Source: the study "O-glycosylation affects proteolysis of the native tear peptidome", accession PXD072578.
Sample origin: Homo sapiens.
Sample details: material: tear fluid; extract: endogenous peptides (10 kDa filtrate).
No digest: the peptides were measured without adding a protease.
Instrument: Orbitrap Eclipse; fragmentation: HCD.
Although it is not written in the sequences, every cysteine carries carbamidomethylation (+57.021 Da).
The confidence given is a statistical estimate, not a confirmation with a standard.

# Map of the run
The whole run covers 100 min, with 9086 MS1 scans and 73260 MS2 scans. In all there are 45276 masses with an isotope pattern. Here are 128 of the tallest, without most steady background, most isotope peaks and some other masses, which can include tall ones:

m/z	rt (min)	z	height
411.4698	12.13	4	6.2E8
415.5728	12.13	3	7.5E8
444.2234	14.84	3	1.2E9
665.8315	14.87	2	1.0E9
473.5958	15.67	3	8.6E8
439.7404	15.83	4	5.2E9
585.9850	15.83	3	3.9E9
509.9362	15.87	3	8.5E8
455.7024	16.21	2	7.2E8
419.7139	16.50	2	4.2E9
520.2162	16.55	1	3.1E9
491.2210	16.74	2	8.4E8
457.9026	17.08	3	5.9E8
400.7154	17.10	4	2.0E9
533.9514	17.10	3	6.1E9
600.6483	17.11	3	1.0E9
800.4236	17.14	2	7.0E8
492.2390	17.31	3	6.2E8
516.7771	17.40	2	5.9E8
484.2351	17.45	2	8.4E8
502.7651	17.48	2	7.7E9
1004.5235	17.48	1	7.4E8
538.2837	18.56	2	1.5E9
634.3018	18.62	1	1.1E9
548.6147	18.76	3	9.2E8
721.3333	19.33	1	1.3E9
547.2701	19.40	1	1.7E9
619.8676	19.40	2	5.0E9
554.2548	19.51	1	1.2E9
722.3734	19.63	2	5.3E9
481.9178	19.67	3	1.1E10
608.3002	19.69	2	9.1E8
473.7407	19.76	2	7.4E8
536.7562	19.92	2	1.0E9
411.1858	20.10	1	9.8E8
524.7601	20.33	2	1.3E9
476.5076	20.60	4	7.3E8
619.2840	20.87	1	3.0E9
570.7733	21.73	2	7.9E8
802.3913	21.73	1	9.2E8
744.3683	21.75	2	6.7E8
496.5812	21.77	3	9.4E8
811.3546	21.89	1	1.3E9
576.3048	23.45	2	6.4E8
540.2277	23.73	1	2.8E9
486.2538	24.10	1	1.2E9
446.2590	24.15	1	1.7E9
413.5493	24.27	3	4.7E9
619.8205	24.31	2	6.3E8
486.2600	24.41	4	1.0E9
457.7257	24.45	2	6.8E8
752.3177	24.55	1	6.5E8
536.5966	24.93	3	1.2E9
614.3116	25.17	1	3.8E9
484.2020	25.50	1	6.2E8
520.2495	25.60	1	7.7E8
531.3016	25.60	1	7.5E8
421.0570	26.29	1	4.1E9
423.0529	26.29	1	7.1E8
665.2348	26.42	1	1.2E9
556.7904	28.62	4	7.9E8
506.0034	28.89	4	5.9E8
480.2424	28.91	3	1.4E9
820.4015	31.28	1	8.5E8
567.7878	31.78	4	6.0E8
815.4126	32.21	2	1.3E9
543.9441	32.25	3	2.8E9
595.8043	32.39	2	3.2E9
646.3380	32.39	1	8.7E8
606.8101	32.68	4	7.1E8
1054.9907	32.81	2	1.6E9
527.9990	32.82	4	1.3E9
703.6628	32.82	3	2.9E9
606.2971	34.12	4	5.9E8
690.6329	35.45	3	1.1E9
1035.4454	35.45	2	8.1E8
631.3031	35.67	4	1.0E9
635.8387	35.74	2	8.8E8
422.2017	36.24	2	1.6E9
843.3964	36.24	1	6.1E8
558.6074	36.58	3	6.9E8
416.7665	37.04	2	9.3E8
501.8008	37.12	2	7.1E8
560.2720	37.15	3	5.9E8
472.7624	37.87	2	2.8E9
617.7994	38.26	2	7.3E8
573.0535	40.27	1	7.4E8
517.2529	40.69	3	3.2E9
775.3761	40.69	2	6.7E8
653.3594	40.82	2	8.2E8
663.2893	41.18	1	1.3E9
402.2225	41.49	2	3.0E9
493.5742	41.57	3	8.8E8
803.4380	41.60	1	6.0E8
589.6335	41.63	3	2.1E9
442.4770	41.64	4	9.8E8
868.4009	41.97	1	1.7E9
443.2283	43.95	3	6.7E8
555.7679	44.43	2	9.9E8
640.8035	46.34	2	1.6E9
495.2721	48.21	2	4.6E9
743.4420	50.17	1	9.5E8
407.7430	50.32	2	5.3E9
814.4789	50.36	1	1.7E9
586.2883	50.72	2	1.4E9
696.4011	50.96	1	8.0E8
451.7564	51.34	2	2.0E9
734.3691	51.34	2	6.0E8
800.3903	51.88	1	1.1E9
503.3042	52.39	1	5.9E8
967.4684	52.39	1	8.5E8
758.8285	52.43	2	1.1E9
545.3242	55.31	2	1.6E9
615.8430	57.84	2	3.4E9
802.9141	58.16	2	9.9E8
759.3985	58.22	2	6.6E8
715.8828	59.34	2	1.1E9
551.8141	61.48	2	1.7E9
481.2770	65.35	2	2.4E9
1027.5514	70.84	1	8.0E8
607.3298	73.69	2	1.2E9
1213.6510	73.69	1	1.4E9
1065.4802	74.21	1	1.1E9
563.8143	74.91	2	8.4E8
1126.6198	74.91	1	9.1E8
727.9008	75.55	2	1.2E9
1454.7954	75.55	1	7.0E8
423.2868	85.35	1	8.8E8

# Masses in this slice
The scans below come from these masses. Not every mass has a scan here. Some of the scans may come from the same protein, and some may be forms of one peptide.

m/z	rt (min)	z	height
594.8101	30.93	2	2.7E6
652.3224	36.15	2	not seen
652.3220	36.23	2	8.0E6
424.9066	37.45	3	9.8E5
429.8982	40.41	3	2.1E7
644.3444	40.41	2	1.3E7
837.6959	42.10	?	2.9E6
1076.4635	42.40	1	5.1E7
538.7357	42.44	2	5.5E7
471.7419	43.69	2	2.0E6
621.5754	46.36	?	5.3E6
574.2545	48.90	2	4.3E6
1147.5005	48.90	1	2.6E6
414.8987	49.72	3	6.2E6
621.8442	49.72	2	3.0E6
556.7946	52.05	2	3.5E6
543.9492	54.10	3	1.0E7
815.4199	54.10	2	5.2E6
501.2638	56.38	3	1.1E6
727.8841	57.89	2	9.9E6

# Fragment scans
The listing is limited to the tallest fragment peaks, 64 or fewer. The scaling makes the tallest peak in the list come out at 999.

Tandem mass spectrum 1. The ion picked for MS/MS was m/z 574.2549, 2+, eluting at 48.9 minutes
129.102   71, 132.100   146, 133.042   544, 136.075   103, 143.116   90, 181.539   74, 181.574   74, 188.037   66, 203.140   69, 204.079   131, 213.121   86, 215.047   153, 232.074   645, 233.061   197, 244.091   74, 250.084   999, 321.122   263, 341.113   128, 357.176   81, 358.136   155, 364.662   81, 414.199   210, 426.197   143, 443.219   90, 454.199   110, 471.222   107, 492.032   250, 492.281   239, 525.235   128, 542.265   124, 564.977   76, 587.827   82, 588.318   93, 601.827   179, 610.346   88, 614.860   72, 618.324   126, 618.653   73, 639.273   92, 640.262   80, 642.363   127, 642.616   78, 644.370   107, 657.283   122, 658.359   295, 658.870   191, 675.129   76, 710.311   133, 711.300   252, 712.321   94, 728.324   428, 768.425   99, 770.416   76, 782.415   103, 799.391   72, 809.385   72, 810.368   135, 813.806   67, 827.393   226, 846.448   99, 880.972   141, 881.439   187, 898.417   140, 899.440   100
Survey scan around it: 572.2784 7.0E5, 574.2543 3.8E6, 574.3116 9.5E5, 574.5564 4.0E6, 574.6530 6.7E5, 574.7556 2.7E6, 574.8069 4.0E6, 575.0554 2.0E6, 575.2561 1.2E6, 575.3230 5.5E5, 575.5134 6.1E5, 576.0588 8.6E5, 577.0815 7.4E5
Likeliest peptide: QDNIADAVACA
Est. probability: 0.99
Runners-up: nothing close
Fragment annotation: 133.042 Imm-C(cam) | 232.074 y_2-H2O | 244.091 b_2 | 250.084 y_2 | 321.122 y_3 | 341.113 b_3-NH3 | 357.176 internal ADAV | 358.136 b_3 | 414.199 internal DNIA | 454.199 b_4-NH3 | 471.222 b_4 | 525.235 b_5-NH3 | 542.265 b_5 | 639.273 b_6-H2O | 640.262 b_6-NH3 | 657.283 b_6 | 710.311 b_7-H2O | 711.300 b_7-NH3 | 728.324 b_7 | 799.391 a_8 | 809.385 b_8-H2O | 810.368 b_8-NH3 | 827.393 b_8 | 898.417 b_9

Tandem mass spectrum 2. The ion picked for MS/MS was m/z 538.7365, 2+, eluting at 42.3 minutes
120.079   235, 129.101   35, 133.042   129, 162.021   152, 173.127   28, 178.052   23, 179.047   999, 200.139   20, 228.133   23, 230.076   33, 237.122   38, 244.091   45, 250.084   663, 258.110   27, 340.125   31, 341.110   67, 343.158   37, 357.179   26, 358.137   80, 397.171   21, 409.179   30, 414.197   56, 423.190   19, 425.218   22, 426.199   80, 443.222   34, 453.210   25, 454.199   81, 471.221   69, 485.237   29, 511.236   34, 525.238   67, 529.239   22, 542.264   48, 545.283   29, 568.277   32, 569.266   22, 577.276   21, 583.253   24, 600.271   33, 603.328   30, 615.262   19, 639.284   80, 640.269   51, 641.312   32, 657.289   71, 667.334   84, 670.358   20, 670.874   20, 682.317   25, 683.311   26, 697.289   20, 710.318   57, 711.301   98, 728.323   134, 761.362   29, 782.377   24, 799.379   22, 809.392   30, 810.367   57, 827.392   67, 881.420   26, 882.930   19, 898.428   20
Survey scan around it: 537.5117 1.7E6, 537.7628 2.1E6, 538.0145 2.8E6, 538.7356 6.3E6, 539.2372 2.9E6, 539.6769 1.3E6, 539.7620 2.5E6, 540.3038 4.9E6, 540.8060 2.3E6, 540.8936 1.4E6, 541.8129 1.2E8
Against scan 1, the neutral mass is about 71.04 Da lighter. Recurring here: that scan's b_2, b_3, b_4, b_5, b_6, b_7, b_8 and b_9. Shifted by that mass: scan 1's y_2 to 179.047 (y_1 here), y_3 to 250.084 (y_2 here).
Likeliest peptide: QDNIADAVAC
Est. probability: 0.99
Runners-up: nothing close
Fragment annotation: 179.047 y_1 | 200.139 internal NI-CO | 228.133 internal NI | 230.076 internal DN | 244.091 b_2 | 250.084 y_2 | 258.110 internal ADA | 340.125 b_3-H2O | 341.110 b_3-NH3 | 357.179 internal ADAV | 358.137 b_3 | 414.197 internal DNIA | 453.210 b_4-H2O | 454.199 b_4-NH3 | 471.221 b_4 | 525.238 b_5-NH3 | 542.264 b_5 | 639.284 b_6-H2O | 640.269 b_6-NH3 | 657.289 b_6 | 710.318 b_7-H2O | 711.301 b_7-NH3 | 728.323 b_7 | 809.392 b_8-H2O | 810.367 b_8-NH3 | 827.392 b_8 | 898.428 b_9

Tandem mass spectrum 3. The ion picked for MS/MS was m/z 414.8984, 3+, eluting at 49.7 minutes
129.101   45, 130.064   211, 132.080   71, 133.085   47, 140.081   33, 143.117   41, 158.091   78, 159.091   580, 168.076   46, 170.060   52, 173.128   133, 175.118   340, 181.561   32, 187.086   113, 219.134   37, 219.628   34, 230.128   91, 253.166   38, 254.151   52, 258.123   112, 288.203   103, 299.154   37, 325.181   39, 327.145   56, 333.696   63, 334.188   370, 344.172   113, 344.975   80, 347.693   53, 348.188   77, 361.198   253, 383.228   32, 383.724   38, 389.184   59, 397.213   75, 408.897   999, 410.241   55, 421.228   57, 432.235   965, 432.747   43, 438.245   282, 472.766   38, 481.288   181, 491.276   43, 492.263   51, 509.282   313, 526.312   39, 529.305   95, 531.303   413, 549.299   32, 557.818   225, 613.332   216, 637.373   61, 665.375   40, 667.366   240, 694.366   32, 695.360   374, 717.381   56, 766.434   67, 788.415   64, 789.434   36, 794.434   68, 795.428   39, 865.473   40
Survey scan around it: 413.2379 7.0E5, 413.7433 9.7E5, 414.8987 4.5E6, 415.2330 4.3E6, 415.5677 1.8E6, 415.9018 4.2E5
Likeliest peptide: QGIRAWVAWR
Est. probability: 0.99
Runners-up: nothing close
Fragment annotation: 158.091 a_2 | 159.091 Imm-W | 168.076 b_2-H2O | 175.118 y_1 | 219.134 b_4-H2O^2 | 219.628 b_4-NH3^2 | 230.128 internal AW-CO | 258.123 internal AW | 344.172 y_2-NH3 | 347.693 b_6-H2O^2 | 348.188 b_6-NH3^2 | 361.198 y_2 | 408.897 prec-H2O^3 | 432.235 y_3 | 432.747 b_8-H2O^2 | 438.245 b_4-NH3 | 472.766 y_7^2 | 509.282 b_5-NH3 | 526.312 b_5 | 529.305 y_8^2 | 531.303 y_4 | 549.299 y_9-NH3^2 | 557.818 y_9^2 | 695.360 b_6-NH3 | 717.381 y_5 | 788.415 y_6 | 794.434 b_7-NH3 | 865.473 b_8-NH3

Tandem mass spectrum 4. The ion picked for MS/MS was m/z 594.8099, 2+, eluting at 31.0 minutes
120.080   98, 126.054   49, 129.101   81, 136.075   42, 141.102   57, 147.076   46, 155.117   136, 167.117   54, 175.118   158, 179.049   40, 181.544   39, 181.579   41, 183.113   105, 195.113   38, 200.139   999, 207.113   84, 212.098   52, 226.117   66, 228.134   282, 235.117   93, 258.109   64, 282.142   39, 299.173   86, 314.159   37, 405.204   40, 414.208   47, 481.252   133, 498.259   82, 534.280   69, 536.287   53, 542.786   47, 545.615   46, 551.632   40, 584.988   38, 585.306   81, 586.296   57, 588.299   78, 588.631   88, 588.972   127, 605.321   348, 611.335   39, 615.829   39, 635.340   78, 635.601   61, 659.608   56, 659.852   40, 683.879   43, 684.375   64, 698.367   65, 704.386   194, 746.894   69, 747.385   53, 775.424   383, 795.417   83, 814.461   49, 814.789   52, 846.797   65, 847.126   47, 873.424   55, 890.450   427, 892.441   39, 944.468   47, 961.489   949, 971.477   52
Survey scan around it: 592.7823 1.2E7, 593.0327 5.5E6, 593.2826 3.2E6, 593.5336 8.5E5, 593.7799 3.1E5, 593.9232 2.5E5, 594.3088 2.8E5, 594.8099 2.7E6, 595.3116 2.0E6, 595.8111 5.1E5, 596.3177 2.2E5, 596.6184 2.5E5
Likeliest peptide: NIADAVACAKR
Est. probability: 0.99
Runners-up: nothing close
Fragment annotation: 175.118 y_1 | 200.139 a_2 | 228.134 b_2 | 258.109 internal ADA | 282.142 b_3-NH3 | 299.173 b_3 | 481.252 y_9^2 | 534.280 y_4 | 586.296 prec-NH3^2 | 605.321 y_5 | 704.386 y_6 | 775.424 y_7 | 873.424 y_8-NH3 | 890.450 y_8 | 944.468 y_9-NH3 | 961.489 y_9

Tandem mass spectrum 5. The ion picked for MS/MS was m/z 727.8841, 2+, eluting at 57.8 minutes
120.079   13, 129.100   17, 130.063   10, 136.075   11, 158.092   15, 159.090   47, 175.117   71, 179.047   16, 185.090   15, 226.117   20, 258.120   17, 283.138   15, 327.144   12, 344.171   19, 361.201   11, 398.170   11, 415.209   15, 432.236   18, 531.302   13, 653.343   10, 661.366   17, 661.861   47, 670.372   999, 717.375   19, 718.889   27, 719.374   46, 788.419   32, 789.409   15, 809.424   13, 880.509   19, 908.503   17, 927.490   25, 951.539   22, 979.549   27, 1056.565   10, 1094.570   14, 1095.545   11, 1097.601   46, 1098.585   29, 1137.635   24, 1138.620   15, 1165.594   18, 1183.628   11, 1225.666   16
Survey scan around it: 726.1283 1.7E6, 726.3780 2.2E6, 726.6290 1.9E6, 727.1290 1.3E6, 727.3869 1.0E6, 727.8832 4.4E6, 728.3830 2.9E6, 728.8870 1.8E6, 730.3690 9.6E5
Compared with scan 3, the neutral mass is about 212.08 Da heavier. The peaks in common include that scan's y_1, y_2, y_3, y_4, y_5 and y_6.
Likeliest peptide: DPQGIRAWVAWR
Est. probability: 0.99
Runners-up: nothing close
Fragment annotation: 158.092 y_1-NH3 | 159.090 Imm-W | 175.117 y_1 | 185.090 a_2 | 226.117 internal PQ | 283.138 internal PQG | 344.171 y_2-NH3 | 361.201 y_2 | 398.170 b_4 | 415.209 y_3-NH3 | 432.236 y_3 | 531.302 y_4 | 661.861 y_11-NH3^2 | 670.372 y_11^2 | 717.375 y_5 | 718.889 prec-H2O^2 | 719.374 prec-NH3^2 | 788.419 y_6 | 927.490 y_7-NH3 | 1094.570 b_10 | 1097.601 y_9-NH3 | 1225.666 y_10-NH3

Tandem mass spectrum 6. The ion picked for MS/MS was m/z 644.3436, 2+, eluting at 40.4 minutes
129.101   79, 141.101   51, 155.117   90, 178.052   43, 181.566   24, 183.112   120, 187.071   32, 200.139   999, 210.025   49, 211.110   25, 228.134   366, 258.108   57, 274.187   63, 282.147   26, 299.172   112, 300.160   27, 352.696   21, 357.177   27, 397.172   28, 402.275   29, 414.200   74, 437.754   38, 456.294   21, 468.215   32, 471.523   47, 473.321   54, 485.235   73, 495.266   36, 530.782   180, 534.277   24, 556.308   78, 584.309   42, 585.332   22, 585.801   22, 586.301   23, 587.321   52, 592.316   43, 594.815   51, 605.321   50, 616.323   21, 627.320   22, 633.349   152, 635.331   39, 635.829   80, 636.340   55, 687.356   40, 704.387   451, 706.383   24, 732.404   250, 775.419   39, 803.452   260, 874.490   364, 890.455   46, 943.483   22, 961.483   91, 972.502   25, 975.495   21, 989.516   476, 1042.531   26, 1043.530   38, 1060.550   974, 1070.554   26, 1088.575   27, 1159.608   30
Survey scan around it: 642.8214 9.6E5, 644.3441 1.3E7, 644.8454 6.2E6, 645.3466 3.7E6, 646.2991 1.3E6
Against scan 4, this peptide measures about 99.07 Da heavier. Recurring here: scan 4's b_2 and b_3. Moved by the same mass: that scan's y_1 to 274.187 (y_2 here), y_4 to 633.349 (y_5 here), y_5 to 704.387 (y_6 here), y_6 to 803.452 (y_7 here), y_7 to 874.490 (y_8 here).
Likeliest peptide: NIADAVACAKRV
Est. probability: 0.99
Runners-up: nothing close
Fragment annotation: 187.071 internal AD | 200.139 a_2 | 211.110 b_2-NH3 | 228.134 b_2 | 258.108 internal ADA | 274.187 y_2 | 282.147 b_3-NH3 | 299.172 b_3 | 352.696 y_6^2 | 357.177 internal ADAV | 397.172 b_4-NH3 | 402.275 y_3 | 414.200 b_4 | 437.754 y_8^2 | 456.294 y_4-NH3 | 468.215 b_5-NH3 | 473.321 y_4 | 485.235 b_5 | 495.266 y_9^2 | 530.782 y_10^2 | 556.308 a_6 | 584.309 b_6 | 585.801 b_11^2 | 586.301 b_11^2 M+1 | 587.321 y_11^2 | 616.323 y_5-NH3 | 633.349 y_5 | 635.331 prec-H2O^2 | 635.829 prec-NH3^2 | 687.356 y_6-NH3 | 704.387 y_6 | 803.452 y_7 | 874.490 y_8 | 972.502 y_9-NH3 | 989.516 y_9 | 1042.531 y_10-H2O | 1043.530 y_10-NH3 | 1060.550 y_10

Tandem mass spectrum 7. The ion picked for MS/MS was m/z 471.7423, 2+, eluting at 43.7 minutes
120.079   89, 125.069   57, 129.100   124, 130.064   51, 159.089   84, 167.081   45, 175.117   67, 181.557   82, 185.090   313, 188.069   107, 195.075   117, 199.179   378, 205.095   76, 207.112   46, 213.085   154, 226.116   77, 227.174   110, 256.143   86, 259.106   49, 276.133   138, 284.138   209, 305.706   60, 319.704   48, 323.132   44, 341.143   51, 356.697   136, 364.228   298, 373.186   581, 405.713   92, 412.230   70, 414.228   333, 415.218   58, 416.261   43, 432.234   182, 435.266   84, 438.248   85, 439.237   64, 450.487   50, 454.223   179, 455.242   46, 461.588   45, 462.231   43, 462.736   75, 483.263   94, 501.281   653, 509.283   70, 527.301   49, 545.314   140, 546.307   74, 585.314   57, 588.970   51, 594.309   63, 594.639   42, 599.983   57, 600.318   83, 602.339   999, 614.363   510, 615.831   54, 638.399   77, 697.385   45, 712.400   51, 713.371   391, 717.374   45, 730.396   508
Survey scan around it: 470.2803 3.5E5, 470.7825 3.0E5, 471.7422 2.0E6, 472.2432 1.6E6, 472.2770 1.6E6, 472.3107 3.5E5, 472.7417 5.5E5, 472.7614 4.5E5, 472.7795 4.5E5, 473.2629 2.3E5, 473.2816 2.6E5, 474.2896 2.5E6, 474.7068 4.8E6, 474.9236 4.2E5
Against scan 5, this peptide measures about 512.28 Da lighter. Shifted by that mass, divided by the ion's charge: that scan's y_5 to 205.095 (y_1 here), y_6 to 276.133 (y_2 here), y_11^2 to 414.228 (y_7^2 here).
Likeliest peptide: DPQGIRAW
Est. probability: 0.99
Runners-up: nothing close
Fragment annotation: 159.089 Imm-W | 185.090 a_2 | 195.075 b_2-H2O | 205.095 y_1 | 213.085 b_2 | 226.116 internal PQ | 276.133 y_2 | 323.132 b_3-H2O | 341.143 b_3 | 405.713 y_7-NH3^2 | 414.228 y_7^2 | 432.234 y_3 | 462.736 prec-H2O^2 | 545.314 y_4 | 585.314 y_5-NH3 | 602.339 y_5 | 713.371 y_6-NH3 | 730.396 y_6

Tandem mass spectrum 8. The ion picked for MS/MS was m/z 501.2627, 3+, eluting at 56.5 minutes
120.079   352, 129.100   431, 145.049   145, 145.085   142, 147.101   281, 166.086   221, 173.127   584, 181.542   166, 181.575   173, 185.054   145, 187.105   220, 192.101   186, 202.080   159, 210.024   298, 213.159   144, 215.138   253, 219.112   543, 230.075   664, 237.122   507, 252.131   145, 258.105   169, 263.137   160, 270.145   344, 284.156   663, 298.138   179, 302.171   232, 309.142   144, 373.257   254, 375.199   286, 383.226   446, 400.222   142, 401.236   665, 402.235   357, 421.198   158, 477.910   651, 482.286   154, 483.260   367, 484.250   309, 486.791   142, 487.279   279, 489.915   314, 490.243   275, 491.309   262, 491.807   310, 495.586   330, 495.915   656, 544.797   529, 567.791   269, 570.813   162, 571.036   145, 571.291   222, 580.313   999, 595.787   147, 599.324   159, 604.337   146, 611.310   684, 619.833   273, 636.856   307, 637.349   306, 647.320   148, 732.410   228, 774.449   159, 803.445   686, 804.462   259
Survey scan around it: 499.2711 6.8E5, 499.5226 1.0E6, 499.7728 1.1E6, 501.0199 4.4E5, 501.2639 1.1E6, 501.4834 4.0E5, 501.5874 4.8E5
Likeliest peptide: DNIADAVACAKRVV
Est. probability: 0.99
Runners-up: nothing close
Fragment annotation: 202.080 a_2 | 230.075 b_2 | 258.105 internal ADA | 373.257 y_3 | 402.235 y_7^2 | 487.279 y_9^2 | 495.586 prec-NH3^3 | 544.797 y_10^2 | 580.313 y_11^2 | 636.856 y_12^2 | 732.410 y_6 | 803.445 y_7

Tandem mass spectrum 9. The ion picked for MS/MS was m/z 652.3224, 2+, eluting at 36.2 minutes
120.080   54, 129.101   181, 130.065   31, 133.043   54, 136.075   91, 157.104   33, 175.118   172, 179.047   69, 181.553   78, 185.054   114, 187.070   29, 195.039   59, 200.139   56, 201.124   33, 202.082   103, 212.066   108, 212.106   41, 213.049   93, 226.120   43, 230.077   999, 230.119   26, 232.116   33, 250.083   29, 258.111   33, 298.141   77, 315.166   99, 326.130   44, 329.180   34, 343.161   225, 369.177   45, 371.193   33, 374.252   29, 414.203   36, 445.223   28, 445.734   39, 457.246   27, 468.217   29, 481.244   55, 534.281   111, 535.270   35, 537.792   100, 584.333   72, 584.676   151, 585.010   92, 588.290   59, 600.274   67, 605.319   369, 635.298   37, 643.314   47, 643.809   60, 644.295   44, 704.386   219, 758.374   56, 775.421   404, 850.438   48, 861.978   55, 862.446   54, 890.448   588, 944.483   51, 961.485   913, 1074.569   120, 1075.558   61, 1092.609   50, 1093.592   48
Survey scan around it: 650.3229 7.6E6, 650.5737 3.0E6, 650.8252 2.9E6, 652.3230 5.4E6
Compared with scan 4, the neutral mass is about 115.03 Da heavier. Shared peaks include scan 4's y_1, y_4, y_5, y_6, y_7, y_8, y_9 and y_9^2. Moved by the same mass: that scan's b_2 to 343.161 (b_3 here), b_3 to 414.203 (b_4 here).
Likeliest peptide: DNIADAVACAKR
Est. probability: 0.99
Runners-up: nothing close
Fragment annotation: 133.043 Imm-C(cam) | 175.118 y_1 | 187.070 internal AD | 200.139 internal AK | 202.082 a_2 | 212.066 b_2-H2O | 213.049 b_2-NH3 | 230.077 b_2 | 258.111 internal ADA | 315.166 a_3 | 326.130 b_3-NH3 | 343.161 b_3 | 371.193 internal IADA | 374.252 y_3 | 414.203 b_4 | 445.734 y_8^2 | 481.244 y_9^2 | 534.281 y_4 | 537.792 y_10^2 | 588.290 y_5-NH3 | 605.319 y_5 | 643.314 prec-H2O^2 | 643.809 prec-NH3^2 | 704.386 y_6 | 775.421 y_7 | 890.448 y_8 | 961.485 y_9 | 1074.569 y_10

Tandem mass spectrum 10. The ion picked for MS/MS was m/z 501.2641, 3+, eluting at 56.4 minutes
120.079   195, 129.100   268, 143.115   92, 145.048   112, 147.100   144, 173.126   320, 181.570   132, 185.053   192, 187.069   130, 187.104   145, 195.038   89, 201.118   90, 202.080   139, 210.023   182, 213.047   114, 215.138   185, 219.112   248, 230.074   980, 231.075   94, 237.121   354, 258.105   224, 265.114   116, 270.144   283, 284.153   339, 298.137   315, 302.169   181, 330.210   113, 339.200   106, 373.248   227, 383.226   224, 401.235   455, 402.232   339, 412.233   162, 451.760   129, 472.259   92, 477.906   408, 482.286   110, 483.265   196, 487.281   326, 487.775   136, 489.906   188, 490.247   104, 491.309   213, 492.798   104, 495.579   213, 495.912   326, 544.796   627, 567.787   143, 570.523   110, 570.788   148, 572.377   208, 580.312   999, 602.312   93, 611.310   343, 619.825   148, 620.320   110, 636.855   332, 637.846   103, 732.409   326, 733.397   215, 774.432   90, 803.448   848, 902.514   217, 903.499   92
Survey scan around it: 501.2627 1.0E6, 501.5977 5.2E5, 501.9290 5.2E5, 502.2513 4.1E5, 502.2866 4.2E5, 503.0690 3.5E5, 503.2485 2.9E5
Same precursor as scan 8 and at about the same time. Recurring here: that scan's y_3, y_6, y_7, y_7^2, y_9^2, y_10^2, y_11^2 and y_12^2.
Likeliest peptide: DNIADAVACAKRVV
Est. probability: 0.99
Runners-up: nothing close
Fragment annotation: 202.080 a_2 | 213.047 b_2-NH3 | 230.074 b_2 | 258.105 internal ADA | 373.248 y_3 | 402.232 y_7^2 | 451.760 y_8^2 | 487.281 y_9^2 | 495.579 prec-NH3^3 | 495.912 prec-NH3^3 M+1 | 544.796 y_10^2 | 572.377 y_5 | 580.312 y_11^2 | 636.855 y_12^2 | 732.409 y_6 | 803.448 y_7 | 902.514 y_8

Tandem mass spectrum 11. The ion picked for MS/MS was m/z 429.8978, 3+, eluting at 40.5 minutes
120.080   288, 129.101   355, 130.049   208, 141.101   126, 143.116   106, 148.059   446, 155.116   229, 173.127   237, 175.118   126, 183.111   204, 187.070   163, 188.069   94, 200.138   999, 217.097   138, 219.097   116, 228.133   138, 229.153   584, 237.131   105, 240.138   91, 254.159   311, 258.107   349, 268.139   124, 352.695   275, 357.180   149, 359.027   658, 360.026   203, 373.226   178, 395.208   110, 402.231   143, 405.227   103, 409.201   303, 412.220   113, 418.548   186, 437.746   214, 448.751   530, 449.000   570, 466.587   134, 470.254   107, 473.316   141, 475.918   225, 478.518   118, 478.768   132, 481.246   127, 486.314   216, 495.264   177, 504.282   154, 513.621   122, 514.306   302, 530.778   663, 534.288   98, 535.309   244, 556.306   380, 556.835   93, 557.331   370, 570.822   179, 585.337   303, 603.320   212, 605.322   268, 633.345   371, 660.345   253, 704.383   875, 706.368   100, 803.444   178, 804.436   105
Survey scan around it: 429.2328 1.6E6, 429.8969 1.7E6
Same neutral mass as scan 6, in a different charge state and at about the same time. Recurring here: that scan's y_4, y_5, y_6, y_6^2, y_7, y_8^2, y_9^2 and y_10^2.
Likeliest peptide: NIADAVACAKRV
Est. probability: 0.99
Runners-up: nothing close
Fragment annotation: 200.138 a_2 | 228.133 b_2 | 258.107 internal ADA | 352.695 y_6^2 | 402.231 y_7^2 | 437.746 y_8^2 | 473.316 y_4 | 495.264 y_9^2 | 530.778 y_10^2 | 633.345 y_5 | 704.383 y_6 | 803.444 y_7

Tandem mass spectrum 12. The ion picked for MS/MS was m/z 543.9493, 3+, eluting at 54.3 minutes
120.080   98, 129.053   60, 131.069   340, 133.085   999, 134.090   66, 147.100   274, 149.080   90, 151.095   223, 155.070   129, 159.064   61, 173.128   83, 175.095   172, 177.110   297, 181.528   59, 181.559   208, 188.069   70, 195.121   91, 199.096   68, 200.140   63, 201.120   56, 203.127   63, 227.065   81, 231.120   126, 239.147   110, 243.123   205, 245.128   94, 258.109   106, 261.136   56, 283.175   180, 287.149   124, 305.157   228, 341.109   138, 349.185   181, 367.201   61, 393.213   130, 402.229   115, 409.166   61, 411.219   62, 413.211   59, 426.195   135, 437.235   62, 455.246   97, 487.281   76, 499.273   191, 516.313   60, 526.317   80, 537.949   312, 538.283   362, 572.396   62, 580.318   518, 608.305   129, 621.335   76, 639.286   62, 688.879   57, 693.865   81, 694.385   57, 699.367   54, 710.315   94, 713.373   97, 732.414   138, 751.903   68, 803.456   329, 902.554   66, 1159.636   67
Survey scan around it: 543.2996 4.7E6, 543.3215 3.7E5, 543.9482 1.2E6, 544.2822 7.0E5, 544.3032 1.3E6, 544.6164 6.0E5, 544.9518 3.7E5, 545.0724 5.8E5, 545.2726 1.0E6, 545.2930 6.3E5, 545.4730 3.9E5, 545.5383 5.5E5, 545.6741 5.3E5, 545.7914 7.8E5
Against scan 10, the neutral mass is about 128.06 Da heavier. The peaks in common include scan 10's y_6, y_7, y_7^2, y_9^2 and y_11^2.
Likeliest peptide: QDNIADAVACAKRVV
Est. probability: 0.90
Runners-up: nothing close
Fragment annotation: 227.065 b_2-NH3 | 258.109 internal ADA | 341.109 b_3-NH3 | 402.229 y_7^2 | 487.281 y_9^2 | 537.949 prec-H2O^3 | 538.283 prec-NH3^3 | 572.396 y_5 | 580.318 y_11^2 | 639.286 b_6-H2O | 710.315 b_7-H2O | 732.414 y_6 | 803.456 y_7 | 1159.636 y_11

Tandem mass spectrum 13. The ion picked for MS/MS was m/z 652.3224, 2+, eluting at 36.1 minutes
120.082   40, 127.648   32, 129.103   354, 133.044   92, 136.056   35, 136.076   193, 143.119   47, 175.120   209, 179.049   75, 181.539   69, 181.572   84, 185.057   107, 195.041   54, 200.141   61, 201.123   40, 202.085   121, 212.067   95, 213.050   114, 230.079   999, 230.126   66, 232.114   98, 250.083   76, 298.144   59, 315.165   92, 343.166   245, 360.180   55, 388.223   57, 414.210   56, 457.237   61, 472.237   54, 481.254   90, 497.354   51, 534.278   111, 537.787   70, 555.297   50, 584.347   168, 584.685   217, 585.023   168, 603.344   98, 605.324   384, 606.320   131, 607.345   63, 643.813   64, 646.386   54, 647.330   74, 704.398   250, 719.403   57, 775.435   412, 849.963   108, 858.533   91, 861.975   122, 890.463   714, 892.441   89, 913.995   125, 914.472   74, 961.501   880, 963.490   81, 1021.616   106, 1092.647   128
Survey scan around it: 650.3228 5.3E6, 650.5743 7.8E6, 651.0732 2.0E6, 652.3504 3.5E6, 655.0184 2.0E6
Same precursor as scan 9 and at about the same time. The peaks in common include scan 9's y_4, y_5, y_6, y_7, y_8, y_9, y_9^2 and y_10^2.
Likeliest peptide: DNIADAVACAKR
Est. probability: 0.99
Runners-up: nothing close
Fragment annotation: 133.044 Imm-C(cam) | 175.120 y_1 | 200.141 internal AK | 202.085 a_2 | 212.067 b_2-H2O | 213.050 b_2-NH3 | 230.079 b_2 | 315.165 a_3 | 343.166 b_3 | 388.223 y_7^2 | 414.210 b_4 | 481.254 y_9^2 | 534.278 y_4 | 537.787 y_10^2 | 605.324 y_5 | 643.813 prec-NH3^2 | 704.398 y_6 | 775.435 y_7 | 890.463 y_8 | 961.501 y_9

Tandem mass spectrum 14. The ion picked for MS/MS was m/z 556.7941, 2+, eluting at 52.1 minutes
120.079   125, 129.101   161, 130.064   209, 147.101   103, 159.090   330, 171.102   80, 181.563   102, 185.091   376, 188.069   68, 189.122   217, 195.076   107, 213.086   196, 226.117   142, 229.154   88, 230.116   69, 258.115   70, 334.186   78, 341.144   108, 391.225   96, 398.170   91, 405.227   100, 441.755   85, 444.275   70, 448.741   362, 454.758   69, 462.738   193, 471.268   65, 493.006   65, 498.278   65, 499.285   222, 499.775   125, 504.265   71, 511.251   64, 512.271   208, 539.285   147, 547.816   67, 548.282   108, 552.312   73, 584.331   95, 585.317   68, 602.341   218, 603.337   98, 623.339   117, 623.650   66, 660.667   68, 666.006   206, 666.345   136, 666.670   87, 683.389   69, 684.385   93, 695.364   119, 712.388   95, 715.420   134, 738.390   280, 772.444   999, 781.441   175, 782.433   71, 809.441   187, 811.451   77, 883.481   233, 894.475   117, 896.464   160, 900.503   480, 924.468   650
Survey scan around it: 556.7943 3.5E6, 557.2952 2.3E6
Against scan 7, this peptide measures about 170.10 Da heavier. Shared peaks include scan 7's b_2 and b_3. Moved by the same mass, divided by the ion's charge: scan 7's y_3 to 602.341 (y_5 here), y_4 to 715.420 (y_6 here), y_5 to 772.444 (y_7 here), y_6 to 900.503 (y_8 here), y_7^2 to 499.285 (y_9^2 here).
Likeliest peptide: DPQGIRAWVA
Est. probability: 0.99
Runners-up: nothing close
Fragment annotation: 159.090 Imm-W | 185.091 a_2 | 189.122 y_2 | 195.076 b_2-H2O | 213.086 b_2 | 226.117 internal PQ | 341.144 b_3 | 398.170 b_4 | 462.738 b_8^2 | 499.285 y_9^2 | 511.251 b_5 | 512.271 b_9^2 | 548.282 prec-NH3^2 | 585.317 y_5-NH3 | 602.341 y_5 | 715.420 y_6 | 738.390 b_7 | 772.444 y_7 | 883.481 y_8-NH3 | 900.503 y_8 | 924.468 b_8

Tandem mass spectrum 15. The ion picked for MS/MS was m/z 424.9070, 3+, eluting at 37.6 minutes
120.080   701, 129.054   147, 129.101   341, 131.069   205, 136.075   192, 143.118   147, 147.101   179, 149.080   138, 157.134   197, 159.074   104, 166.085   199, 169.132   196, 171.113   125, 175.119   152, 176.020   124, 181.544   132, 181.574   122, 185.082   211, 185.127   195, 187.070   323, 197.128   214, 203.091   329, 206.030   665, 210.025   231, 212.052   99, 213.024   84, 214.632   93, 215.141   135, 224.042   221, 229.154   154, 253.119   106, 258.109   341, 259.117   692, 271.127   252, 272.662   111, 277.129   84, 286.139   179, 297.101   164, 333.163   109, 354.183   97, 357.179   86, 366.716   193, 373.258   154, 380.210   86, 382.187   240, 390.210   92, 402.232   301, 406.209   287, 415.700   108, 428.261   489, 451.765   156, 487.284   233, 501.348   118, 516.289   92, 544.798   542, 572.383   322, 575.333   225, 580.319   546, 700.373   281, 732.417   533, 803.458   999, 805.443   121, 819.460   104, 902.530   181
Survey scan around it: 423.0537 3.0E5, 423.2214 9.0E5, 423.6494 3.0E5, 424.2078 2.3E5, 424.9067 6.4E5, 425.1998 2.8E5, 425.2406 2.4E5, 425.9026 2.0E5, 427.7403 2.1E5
Against scan 8, the neutral mass is about 229.07 Da lighter. The peaks in common include that scan's y_3, y_6, y_7, y_7^2, y_9^2, y_10^2 and y_11^2.
Likeliest peptide: IADAVACAKRVV
Est. probability: 0.99
Runners-up: nothing close
Fragment annotation: 157.134 a_2 | 185.127 b_2 | 258.109 internal ADA | 286.139 internal DAV | 357.179 internal ADAV | 366.716 y_6^2 | 373.258 y_3 | 402.232 y_7^2 | 451.765 y_8^2 | 487.284 y_9^2 | 501.348 y_4 | 544.798 y_10^2 | 572.383 y_5 | 580.319 y_11^2 | 732.417 y_6 | 803.458 y_7 | 902.530 y_8

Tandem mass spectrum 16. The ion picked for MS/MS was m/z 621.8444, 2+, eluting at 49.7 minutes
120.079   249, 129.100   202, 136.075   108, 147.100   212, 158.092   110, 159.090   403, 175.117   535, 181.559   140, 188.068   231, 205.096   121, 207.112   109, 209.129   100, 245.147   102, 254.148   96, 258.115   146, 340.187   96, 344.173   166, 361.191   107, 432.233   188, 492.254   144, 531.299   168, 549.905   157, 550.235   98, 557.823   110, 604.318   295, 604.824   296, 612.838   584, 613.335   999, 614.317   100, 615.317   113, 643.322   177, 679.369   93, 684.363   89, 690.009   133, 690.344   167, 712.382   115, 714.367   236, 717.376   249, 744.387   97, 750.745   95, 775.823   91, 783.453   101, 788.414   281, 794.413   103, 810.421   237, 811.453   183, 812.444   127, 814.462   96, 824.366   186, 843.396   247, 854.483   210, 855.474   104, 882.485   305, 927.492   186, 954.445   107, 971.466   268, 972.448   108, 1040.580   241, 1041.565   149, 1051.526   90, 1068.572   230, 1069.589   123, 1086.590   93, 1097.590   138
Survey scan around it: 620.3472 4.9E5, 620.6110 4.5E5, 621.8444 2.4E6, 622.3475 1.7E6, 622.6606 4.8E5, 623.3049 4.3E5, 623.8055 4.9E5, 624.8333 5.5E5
The same neutral mass as scan 3, at another charge and at about the same time. Shared peaks include scan 3's y_1, y_2, y_3, y_4, y_5 and y_6.
Likeliest peptide: QGIRAWVAWR
Est. probability: 0.99
Runners-up: nothing close
Fragment annotation: 158.092 a_2 | 159.090 Imm-W | 175.117 y_1 | 344.173 y_2-NH3 | 361.191 y_2 | 432.233 y_3 | 531.299 y_4 | 612.838 prec-H2O^2 | 613.335 prec-NH3^2 | 712.382 b_6 | 717.376 y_5 | 783.453 a_7 | 788.414 y_6 | 794.413 b_7-NH3 | 811.453 b_7 | 882.485 b_8 | 927.492 y_7-NH3 | 1040.580 y_8-NH3 | 1051.526 b_9-NH3 | 1068.572 b_9 | 1097.590 y_9-NH3

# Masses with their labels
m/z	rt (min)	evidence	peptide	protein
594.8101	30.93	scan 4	NIADAVACAKR	LYZ
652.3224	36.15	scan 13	DNIADAVACAKR	LYZ
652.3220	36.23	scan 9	DNIADAVACAKR	LYZ
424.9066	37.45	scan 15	IADAVACAKRVV	LYZ
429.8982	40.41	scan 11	NIADAVACAKRV	LYZ
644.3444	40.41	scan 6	NIADAVACAKRV	LYZ
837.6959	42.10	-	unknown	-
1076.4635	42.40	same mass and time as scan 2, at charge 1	QDNIADAVAC	LYZ
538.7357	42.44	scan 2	QDNIADAVAC	LYZ
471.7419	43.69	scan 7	DPQGIRAW	LYZ
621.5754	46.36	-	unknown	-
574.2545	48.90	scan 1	QDNIADAVACA	LYZ
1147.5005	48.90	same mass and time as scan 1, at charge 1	QDNIADAVACA	LYZ
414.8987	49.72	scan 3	QGIRAWVAWR	LYZ
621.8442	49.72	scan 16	QGIRAWVAWR	LYZ
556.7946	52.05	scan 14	DPQGIRAWVA	LYZ
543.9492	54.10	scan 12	QDNIADAVACAKRVV	LYZ
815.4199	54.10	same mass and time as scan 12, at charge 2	QDNIADAVACAKRVV	LYZ
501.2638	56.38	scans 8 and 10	DNIADAVACAKRVV	LYZ
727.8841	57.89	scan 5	DPQGIRAWVAWR	LYZ

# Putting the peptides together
- Scans 1, 2, 3, 4, 5, 6, 7, 8, 9, 10, 11, 12, 13, 14, 15 and 16: 12 peptides of Lysozyme C (LYZ, P61626). These scans cover residues 104-118 and 120-131 of its 148 residues.